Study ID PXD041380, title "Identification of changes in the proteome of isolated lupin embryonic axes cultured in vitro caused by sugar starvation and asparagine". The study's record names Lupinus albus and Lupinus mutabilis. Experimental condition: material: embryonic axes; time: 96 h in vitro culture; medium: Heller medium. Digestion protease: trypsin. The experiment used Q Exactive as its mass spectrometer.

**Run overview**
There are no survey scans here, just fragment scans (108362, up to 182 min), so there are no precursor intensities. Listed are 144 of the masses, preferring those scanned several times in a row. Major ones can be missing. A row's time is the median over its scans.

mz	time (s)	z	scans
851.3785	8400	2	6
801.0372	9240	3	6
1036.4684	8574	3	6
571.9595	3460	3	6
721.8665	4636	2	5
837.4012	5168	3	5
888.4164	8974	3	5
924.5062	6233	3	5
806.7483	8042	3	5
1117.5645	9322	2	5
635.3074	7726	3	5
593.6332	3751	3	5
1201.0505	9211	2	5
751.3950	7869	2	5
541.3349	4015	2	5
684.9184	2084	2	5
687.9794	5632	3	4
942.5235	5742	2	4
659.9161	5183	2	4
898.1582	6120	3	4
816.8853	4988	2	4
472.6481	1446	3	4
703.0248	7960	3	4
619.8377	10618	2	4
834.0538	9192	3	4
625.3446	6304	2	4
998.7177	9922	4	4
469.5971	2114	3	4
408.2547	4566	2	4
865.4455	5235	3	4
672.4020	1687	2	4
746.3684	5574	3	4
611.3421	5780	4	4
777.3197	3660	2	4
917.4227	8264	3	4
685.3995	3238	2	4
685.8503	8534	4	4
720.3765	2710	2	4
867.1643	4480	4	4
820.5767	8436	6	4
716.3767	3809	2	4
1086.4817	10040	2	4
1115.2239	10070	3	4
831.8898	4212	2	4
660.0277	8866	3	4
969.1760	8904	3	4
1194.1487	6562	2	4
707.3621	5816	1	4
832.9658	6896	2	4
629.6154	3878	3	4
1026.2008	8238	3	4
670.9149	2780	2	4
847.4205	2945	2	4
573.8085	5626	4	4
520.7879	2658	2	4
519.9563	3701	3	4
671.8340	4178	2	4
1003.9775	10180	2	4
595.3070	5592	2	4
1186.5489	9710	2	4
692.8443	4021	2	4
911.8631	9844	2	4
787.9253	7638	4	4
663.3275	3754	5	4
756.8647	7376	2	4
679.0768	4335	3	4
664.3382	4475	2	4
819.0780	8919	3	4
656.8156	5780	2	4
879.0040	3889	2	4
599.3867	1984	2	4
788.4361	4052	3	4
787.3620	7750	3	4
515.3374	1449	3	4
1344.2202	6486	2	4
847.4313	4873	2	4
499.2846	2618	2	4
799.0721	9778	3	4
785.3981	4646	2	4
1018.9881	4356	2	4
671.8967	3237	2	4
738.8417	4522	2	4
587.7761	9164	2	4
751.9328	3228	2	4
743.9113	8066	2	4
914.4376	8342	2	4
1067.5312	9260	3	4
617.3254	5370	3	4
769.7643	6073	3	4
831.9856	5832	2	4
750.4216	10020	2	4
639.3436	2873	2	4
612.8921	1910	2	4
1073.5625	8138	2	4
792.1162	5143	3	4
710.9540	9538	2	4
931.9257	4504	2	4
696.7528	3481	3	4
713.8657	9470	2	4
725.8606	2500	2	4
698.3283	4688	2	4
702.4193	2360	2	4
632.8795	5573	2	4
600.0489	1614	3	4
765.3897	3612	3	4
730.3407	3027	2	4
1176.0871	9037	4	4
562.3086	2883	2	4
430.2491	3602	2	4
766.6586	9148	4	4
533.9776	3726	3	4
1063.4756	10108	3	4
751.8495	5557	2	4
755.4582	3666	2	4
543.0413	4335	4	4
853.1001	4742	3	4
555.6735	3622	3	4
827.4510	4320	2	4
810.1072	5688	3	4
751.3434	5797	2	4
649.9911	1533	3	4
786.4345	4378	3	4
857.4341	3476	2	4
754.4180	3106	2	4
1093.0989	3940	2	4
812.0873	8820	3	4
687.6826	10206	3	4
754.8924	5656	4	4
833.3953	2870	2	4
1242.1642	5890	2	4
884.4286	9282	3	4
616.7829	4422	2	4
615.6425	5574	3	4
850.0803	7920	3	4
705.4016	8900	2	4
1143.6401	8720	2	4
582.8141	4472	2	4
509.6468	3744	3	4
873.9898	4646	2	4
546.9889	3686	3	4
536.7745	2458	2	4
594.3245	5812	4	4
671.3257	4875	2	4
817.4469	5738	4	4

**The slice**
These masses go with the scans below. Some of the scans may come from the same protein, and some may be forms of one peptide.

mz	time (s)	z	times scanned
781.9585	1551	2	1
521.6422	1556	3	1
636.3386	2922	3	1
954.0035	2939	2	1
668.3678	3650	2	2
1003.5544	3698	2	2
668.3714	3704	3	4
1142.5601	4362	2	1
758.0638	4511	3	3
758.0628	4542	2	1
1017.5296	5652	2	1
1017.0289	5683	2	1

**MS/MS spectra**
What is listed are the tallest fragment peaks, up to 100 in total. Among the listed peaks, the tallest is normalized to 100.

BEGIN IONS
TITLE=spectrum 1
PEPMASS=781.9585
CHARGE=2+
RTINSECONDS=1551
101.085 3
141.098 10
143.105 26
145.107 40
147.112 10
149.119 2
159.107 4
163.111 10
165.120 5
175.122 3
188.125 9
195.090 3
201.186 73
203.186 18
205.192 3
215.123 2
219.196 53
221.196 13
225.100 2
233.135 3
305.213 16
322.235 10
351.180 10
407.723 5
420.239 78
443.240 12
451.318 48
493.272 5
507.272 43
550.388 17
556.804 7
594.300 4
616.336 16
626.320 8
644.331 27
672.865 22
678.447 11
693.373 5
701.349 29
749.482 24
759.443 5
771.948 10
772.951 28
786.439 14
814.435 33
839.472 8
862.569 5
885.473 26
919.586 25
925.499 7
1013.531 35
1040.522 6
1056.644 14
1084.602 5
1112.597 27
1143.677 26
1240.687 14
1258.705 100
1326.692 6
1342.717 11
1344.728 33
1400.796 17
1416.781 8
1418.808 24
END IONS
First choice: [+304.2054]-DSHGIAQVK[+304.2054]
Probability correct: 0.99
Peak labels: 451.318 [y1], 550.388 [y2], 678.447 [y3], 749.482 [y4], 862.569 [y5], 919.586 [y6], 1056.644 [y7], 1143.677 [y8], 420.239 [b1], 507.272 [b2], 644.331 [b3], 701.349 [b4], 351.180 [b4^2], 814.435 [b5], 407.723 [b5^2], 885.473 [b6], 443.240 [b6^2], 1013.531 [b7], 1112.597 [b8], 556.804 [b8^2], 626.320 [b3-H2O], 616.336 [a3], 786.439 [a5], 1084.602 [a8], 772.951 [precursor-H2O^2], 225.100 [int(SH)], 305.213 [whole tag]

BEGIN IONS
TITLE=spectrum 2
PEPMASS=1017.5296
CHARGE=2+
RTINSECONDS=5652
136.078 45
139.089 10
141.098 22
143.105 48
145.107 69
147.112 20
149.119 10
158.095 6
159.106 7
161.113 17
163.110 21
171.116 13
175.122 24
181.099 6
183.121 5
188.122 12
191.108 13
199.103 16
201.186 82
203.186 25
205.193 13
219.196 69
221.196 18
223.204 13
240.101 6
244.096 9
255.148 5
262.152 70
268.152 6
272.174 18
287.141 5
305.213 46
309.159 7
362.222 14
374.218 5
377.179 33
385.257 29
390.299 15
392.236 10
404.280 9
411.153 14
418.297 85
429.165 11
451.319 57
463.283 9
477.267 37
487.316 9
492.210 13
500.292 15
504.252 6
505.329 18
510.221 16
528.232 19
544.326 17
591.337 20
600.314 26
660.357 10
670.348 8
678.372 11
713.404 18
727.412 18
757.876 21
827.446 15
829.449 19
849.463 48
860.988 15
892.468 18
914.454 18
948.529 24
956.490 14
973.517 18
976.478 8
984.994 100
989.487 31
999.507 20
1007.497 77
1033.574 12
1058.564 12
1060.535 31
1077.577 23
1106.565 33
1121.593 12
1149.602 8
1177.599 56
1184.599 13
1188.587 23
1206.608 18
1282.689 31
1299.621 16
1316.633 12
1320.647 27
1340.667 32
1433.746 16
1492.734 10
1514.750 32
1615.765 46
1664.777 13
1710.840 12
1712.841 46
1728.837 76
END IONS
First choice: [+304.2054]-ISTQDVEENIC[+45.9877]K[+304.2054] isolated at M+1
Probability correct: 0.99
Peak labels: 451.319 [y1], 600.314 [y2], 713.404 [y3], 827.446 [y4], 956.490 [y5], 1184.599 [y7], 1299.621 [y8], 1615.765 [y11], 418.297 [b1], 505.329 [b2], 849.463 [b5], 948.529 [b6], 1077.577 [b7], 1206.608 [b8], 1320.647 [b9], 1433.746 [b10], 487.316 [b2-H2O], 1060.535 [b7-NH3], 390.299 [a1], 305.213 [whole tag]

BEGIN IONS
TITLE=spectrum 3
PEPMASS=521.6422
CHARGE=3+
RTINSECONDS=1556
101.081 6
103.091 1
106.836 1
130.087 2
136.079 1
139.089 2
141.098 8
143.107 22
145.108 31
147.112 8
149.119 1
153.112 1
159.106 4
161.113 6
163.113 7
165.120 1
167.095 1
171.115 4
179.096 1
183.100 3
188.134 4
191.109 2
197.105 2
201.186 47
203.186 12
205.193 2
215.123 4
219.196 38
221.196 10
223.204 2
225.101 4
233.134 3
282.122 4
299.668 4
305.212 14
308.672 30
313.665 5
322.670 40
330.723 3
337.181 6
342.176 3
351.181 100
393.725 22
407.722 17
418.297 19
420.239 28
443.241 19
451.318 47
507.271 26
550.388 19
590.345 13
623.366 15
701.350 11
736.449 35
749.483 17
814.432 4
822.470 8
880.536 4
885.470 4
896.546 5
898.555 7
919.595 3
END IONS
The same neutral mass as scan 1, at another charge and at about the same time. The peaks in common include scan 1's b5, b5^2, b6, b6^2, y1, y2, y4 and y6.
First choice: [+304.2054]-DSHGIAQVK[+304.2054]
Probability correct: 0.99
Peak labels: 451.318 [y1], 550.388 [y2], 749.483 [y4], 919.595 [y6], 420.239 [b1], 507.271 [b2], 322.670 [b3^2], 701.350 [b4], 351.181 [b4^2], 814.432 [b5], 407.722 [b5^2], 885.470 [b6], 443.241 [b6^2], 313.665 [b3-H2O^2], 342.176 [b4-H2O^2], 282.122 [int(SHG)], 305.212 [whole tag]

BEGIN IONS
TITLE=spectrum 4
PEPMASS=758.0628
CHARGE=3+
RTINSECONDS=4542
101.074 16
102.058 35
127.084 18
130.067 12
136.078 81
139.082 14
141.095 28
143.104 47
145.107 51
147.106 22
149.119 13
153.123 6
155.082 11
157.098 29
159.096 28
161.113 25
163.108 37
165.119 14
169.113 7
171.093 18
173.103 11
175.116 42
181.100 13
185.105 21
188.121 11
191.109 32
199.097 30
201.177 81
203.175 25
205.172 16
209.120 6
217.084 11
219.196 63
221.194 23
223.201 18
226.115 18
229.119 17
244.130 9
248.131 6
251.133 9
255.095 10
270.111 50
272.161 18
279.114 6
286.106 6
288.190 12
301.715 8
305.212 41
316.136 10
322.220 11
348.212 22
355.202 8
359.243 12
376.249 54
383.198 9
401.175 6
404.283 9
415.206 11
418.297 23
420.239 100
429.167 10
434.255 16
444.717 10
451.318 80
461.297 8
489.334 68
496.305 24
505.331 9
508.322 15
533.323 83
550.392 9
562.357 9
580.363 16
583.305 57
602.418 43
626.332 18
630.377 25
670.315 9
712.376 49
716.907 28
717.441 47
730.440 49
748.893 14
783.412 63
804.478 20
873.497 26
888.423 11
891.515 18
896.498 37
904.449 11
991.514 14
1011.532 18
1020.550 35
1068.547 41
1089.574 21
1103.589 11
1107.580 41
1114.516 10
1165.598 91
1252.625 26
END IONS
First choice: [+304.2054]-ALIDSSESPGDLASEHAIR
Probability correct: 0.99
Peak labels: 175.116 [y1], 359.243 [y3], 496.305 [y4], 712.376 [y6], 783.412 [y7], 896.498 [y8], 1011.532 [y9], 1068.547 [y10], 1165.598 [y11], 583.305 [y11^2], 1252.625 [y12], 376.249 [b1], 489.334 [b2], 602.418 [b3], 717.441 [b4], 804.478 [b5], 891.515 [b6], 1020.550 [b7], 1107.580 [b8], 383.198 [y7-H2O^2], 873.497 [b6-H2O], 1089.574 [b8-H2O], 270.111 [int(PGD)], 272.161 [int(LAS)], 305.212 [whole tag]

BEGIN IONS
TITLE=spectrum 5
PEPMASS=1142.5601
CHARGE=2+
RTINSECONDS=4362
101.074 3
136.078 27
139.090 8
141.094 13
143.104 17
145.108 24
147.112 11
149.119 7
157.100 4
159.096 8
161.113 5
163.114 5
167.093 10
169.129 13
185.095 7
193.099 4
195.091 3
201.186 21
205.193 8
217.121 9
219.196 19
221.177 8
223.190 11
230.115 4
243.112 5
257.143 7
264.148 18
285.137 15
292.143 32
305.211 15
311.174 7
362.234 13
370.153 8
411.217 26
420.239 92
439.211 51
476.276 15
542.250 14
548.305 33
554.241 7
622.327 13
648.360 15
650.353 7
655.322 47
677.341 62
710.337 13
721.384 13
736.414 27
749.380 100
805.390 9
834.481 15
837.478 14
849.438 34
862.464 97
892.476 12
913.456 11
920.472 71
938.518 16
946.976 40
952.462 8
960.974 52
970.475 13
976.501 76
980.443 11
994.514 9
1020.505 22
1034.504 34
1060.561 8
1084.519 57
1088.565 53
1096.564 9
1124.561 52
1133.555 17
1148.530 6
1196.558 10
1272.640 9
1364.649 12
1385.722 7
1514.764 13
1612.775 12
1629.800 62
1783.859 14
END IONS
First choice: [+304.2054]-GNSTSNAPAPAIEDPGHFPT
Probability correct: 0.99
Peak labels: 217.121 [y2], 655.322 [y6], 542.250 [y10^2], 710.337 [y14^2], 362.234 [b1], 476.276 [b2], 1272.640 [b11], 1385.722 [b12], 1514.764 [b13], 1629.800 [b14], 1783.859 [b16], 960.974 [b17^2], 1034.504 [b18^2], 1612.775 [b14-NH3], 952.462 [b17-NH3^2], 1133.555 [precursor-H2O^2], 305.211 [whole tag]

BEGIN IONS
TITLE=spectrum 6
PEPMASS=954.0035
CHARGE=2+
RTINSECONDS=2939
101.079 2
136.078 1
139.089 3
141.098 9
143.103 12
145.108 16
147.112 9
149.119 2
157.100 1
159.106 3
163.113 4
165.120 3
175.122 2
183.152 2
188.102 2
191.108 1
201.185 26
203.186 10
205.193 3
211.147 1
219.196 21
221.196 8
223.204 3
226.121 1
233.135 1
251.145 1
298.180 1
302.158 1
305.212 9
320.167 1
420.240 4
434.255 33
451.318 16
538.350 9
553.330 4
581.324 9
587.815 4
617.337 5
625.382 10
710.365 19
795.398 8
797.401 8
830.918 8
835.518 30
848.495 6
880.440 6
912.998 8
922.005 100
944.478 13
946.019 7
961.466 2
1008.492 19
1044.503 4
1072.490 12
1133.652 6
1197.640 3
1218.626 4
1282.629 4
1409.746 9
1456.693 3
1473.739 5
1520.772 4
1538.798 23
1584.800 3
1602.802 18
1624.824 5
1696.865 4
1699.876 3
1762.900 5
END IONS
First choice: [+304.2054]-EFESM[+15.9949]QPLSSK[+304.2054]
Probability correct: 0.99
Peak labels: 451.318 [y1], 538.350 [y2], 625.382 [y3], 835.518 [y5], 1197.640 [y8], 434.255 [b1], 581.324 [b2], 710.365 [b3], 797.401 [b4], 1072.490 [b6], 1282.629 [b8], 1456.693 [b10], 1133.652 [y8-CH4SO], 880.440 [b5-CH4SO], 1008.492 [b6-CH4SO], 1218.626 [b8-CH4SO], 553.330 [a2], 1044.503 [a6], 922.005 [precursor-CH4SO^2], 305.212 [whole tag]

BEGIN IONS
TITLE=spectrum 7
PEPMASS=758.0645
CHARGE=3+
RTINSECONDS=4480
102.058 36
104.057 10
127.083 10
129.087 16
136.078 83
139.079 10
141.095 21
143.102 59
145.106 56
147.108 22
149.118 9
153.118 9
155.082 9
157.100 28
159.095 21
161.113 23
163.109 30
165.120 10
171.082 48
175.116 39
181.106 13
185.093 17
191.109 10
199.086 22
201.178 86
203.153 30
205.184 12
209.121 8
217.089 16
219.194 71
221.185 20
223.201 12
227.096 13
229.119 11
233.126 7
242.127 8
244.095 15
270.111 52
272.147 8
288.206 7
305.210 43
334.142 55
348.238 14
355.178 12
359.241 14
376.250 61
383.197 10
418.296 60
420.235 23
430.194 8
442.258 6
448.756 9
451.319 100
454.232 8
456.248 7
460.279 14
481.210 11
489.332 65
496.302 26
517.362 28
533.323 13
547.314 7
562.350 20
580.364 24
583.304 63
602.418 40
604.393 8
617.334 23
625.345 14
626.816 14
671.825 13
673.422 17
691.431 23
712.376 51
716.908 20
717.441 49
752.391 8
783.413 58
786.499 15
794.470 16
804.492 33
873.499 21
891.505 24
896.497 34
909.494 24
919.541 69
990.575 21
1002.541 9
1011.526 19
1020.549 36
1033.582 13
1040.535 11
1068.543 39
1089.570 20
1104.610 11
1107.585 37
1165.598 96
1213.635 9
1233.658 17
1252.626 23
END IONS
Same precursor as scan 4. Shared peaks include scan 4's y6, y7, y8, y9, y10, y11, y11^2 and y12.
First choice: [+304.2054]-ALIDSSESPGDLASEHAIR
Probability correct: 0.99
Peak labels: 175.116 [y1], 288.206 [y2], 359.241 [y3], 496.302 [y4], 625.345 [y5], 712.376 [y6], 783.413 [y7], 896.497 [y8], 448.756 [y8^2], 1011.526 [y9], 1068.543 [y10], 1165.598 [y11], 583.304 [y11^2], 1252.626 [y12], 626.816 [y12^2], 376.250 [b1], 489.332 [b2], 602.418 [b3], 717.441 [b4], 804.492 [b5], 891.505 [b6], 1020.549 [b7], 1107.585 [b8], 383.197 [y7-H2O^2], 873.499 [b6-H2O], 1002.541 [b7-H2O], 1089.570 [b8-H2O], 1040.535 [b18-H2O^2], 752.391 [precursor-NH3^3], 270.111 [int(PGD)], 454.232 [int(PGDLA)]

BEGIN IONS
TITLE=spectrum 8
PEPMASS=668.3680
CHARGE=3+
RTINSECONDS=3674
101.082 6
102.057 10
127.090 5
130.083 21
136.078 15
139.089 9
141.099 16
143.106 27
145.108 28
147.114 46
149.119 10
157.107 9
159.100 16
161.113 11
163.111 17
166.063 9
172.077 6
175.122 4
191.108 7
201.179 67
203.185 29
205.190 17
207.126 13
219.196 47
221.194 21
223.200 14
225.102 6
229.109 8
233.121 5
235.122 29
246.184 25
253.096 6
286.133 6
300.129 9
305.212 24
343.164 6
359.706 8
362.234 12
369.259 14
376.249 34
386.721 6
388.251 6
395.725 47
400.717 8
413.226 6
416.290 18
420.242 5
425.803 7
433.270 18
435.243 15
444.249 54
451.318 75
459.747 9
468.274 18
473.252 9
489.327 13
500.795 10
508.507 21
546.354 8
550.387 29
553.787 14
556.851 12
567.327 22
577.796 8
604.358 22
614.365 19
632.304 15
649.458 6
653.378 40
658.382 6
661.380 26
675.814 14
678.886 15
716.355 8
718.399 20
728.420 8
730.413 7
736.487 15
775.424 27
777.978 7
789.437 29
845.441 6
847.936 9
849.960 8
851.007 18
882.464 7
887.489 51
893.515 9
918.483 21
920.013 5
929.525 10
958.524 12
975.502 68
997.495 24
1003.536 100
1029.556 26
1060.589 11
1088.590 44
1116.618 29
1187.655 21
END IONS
First choice: [+304.2054]-GALDGGLDIPHSDK[+304.2054]
Probability correct: 0.90
Peak labels: 451.318 [y1], 653.378 [y3], 395.725 [y4^2], 887.489 [y5], 444.249 [y5^2], 500.795 [y6^2], 362.234 [b1], 433.270 [b2], 546.354 [b3], 661.380 [b4], 718.399 [b5], 775.424 [b6], 1003.536 [b8], 1116.618 [b9], 386.721 [y4-H2O^2], 435.243 [y5-H2O^2], 343.164 [int(LDGG)], 305.212 [whole tag]

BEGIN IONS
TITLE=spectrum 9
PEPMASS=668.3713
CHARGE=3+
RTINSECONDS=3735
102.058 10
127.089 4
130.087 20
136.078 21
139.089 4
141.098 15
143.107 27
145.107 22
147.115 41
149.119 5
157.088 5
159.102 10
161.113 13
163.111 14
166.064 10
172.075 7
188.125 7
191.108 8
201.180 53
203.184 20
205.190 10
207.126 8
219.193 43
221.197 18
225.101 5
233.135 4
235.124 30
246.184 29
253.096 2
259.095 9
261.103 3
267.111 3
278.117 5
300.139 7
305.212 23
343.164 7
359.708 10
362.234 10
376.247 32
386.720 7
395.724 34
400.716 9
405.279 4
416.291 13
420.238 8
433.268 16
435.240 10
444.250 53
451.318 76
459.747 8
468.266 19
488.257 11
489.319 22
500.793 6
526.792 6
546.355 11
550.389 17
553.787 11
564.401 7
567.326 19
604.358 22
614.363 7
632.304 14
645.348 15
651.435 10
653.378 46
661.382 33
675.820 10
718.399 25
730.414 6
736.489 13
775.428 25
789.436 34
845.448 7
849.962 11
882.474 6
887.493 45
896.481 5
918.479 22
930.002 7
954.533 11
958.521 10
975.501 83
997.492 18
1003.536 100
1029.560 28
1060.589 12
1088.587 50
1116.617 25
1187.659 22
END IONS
The same precursor as scan 8. Recurring here: scan 8's b8, b9, y1, y3, y4^2, y5, y5^2 and y6^2.
First choice: [+304.2054]-GALDGGLDIPHSDK[+304.2054]
Probability correct: 0.99
Peak labels: 451.318 [y1], 653.378 [y3], 395.724 [y4^2], 887.493 [y5], 444.250 [y5^2], 500.793 [y6^2], 362.234 [b1], 433.268 [b2], 546.355 [b3], 661.382 [b4], 718.399 [b5], 775.428 [b6], 1003.536 [b8], 1116.617 [b9], 386.720 [y4-H2O^2], 435.240 [y5-H2O^2], 405.279 [a2], 343.164 [int(LDGG)], 305.212 [whole tag]

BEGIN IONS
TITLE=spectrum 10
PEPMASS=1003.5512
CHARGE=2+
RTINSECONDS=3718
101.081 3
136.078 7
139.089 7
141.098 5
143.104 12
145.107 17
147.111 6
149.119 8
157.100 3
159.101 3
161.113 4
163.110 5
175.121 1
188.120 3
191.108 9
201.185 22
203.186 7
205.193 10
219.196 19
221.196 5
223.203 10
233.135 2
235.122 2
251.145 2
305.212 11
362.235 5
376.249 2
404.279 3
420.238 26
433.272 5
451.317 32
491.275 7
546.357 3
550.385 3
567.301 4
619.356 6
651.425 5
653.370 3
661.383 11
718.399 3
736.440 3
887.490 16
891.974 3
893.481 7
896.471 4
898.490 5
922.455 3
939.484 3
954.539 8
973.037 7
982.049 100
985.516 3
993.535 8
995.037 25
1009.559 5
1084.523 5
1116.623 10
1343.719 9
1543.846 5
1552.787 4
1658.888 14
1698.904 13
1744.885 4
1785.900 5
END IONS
First choice: [+304.2054]-GALDGGLDIPHSDK[+304.2054] isolated at M+3
Probability correct: 0.90
Peak labels: 451.317 [y1], 653.370 [y3], 887.490 [y5], 362.235 [b1], 433.272 [b2], 546.357 [b3], 661.383 [b4], 718.399 [b5], 1116.623 [b9], 1552.787 [b13], 985.516 [b8-H2O], 993.535 [precursor-NH3^2], 305.212 [whole tag]

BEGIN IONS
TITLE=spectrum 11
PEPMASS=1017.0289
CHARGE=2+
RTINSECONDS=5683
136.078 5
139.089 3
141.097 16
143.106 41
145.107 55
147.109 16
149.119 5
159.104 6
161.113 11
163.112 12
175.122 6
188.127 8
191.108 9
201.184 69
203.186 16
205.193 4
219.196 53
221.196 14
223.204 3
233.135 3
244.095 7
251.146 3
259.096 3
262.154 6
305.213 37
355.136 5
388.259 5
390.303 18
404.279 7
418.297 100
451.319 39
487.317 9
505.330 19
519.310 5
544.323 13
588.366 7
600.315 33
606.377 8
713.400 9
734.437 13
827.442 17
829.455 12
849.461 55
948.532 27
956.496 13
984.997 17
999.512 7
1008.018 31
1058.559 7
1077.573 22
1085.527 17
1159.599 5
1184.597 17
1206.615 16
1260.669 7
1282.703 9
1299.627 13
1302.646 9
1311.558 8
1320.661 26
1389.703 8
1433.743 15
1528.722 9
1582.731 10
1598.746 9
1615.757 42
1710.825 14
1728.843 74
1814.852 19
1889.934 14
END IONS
First choice: [+304.2054]-ISTQDVEENIC[+45.9877]K[+304.2054]
Probability correct: 0.99
Peak labels: 451.319 [y1], 600.315 [y2], 713.400 [y3], 827.442 [y4], 1085.527 [y6], 1184.597 [y7], 1299.627 [y8], 1528.722 [y10], 1615.757 [y11], 418.297 [b1], 505.330 [b2], 606.377 [b3], 734.437 [b4], 849.461 [b5], 948.532 [b6], 1077.573 [b7], 1206.615 [b8], 1320.661 [b9], 1433.743 [b10], 1582.731 [b11], 1598.746 [y11-NH3], 487.317 [b2-H2O], 588.366 [b3-H2O], 1302.646 [b9-H2O], 390.303 [a1], 1008.018 [precursor-H2O^2], 244.095 [int(QD)], 305.213 [whole tag]

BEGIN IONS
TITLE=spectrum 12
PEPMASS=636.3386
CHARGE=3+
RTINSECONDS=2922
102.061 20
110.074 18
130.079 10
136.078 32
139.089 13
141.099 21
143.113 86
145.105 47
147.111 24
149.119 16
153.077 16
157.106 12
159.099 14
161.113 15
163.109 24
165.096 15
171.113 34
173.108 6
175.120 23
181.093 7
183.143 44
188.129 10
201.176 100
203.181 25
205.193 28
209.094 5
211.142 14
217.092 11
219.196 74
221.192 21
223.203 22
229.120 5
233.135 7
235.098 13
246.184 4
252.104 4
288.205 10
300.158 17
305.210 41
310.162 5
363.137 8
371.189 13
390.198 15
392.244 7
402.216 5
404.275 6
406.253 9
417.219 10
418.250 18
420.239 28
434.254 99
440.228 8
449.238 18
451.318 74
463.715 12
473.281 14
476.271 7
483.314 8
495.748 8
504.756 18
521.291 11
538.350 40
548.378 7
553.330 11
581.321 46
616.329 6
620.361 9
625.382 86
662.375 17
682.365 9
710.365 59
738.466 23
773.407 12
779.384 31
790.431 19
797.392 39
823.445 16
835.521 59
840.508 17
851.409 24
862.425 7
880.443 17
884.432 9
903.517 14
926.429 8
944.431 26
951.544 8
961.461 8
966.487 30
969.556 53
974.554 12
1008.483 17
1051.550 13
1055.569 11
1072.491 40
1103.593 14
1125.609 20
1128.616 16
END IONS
The same neutral mass as scan 6, in a different charge state and at about the same time. Shared peaks include scan 6's b2, b3, b4, b6, y1, y2, y3 and y5.
First choice: [+304.2054]-EFESM[+15.9949]QPLSSK[+304.2054]
Probability correct: 0.99
Peak labels: 451.318 [y1], 538.350 [y2], 625.382 [y3], 738.466 [y4], 835.521 [y5], 434.254 [b1], 581.321 [b2], 710.365 [b3], 797.392 [b4], 944.431 [b5], 1072.491 [b6], 779.384 [b4-H2O], 926.429 [b5-H2O], 553.330 [a2], 682.365 [a3], 305.210 [whole tag]

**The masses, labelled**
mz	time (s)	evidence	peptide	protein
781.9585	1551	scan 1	[+304.2054]-DSHGIAQVK[+304.2054]	40S ribosomal protein S13 (A0A6A5MIL6)
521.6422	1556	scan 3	[+304.2054]-DSHGIAQVK[+304.2054]	40S ribosomal protein S13 (A0A6A5MIL6)
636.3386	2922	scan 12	[+304.2054]-EFESM[+15.9949]QPLSSK[+304.2054]	Putative hyaluronan/mRNA-binding protein (A0A6A4NT56)
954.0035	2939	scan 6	[+304.2054]-EFESM[+15.9949]QPLSSK[+304.2054]	Putative hyaluronan/mRNA-binding protein (A0A6A4NT56)
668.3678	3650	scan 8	[+304.2054]-GALDGGLDIPHSDK[+304.2054]	Putative ribosomal protein L5 eukaryotic/L18 archaeal (A0A6A4PVL7)
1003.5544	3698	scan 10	[+304.2054]-GALDGGLDIPHSDK[+304.2054] isolated at M+3	Putative ribosomal protein L5 eukaryotic/L18 archaeal (A0A6A4PVL7)
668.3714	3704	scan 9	[+304.2054]-GALDGGLDIPHSDK[+304.2054]	Putative ribosomal protein L5 eukaryotic/L18 archaeal (A0A6A4PVL7)
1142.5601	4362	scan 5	[+304.2054]-GNSTSNAPAPAIEDPGHFPT	Putative hyaluronan/mRNA-binding protein (A0A6A4NT56)
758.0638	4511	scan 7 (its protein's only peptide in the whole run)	[+304.2054]-ALIDSSESPGDLASEHAIR	aspartyl aminopeptidase (A0A6A4QY07) (rests on one peptide)
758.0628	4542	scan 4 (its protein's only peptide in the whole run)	[+304.2054]-ALIDSSESPGDLASEHAIR	aspartyl aminopeptidase (A0A6A4QY07) (rests on one peptide)
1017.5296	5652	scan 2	[+304.2054]-ISTQDVEENIC[+45.9877]K[+304.2054] isolated at M+1	40S ribosomal protein S13 (A0A6A5MIL6)
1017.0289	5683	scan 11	[+304.2054]-ISTQDVEENIC[+45.9877]K[+304.2054]	40S ribosomal protein S13 (A0A6A5MIL6)

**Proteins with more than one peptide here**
- Scans 1, 2, 3 and 11: 2 peptides of 40S ribosomal protein S13 (Lalb_Chr16g0389641, A0A6A5MIL6, Lupinus albus). These scans cover residues 28-39 and 56-64 of its 151 residues.
- Scans 5, 6 and 12: 2 peptides of Putative hyaluronan/mRNA-binding protein (Lalb_Chr19g0126511, A0A6A4NT56, Lupinus albus). These scans cover residues 274-284 and 351-370 of its 374 residues.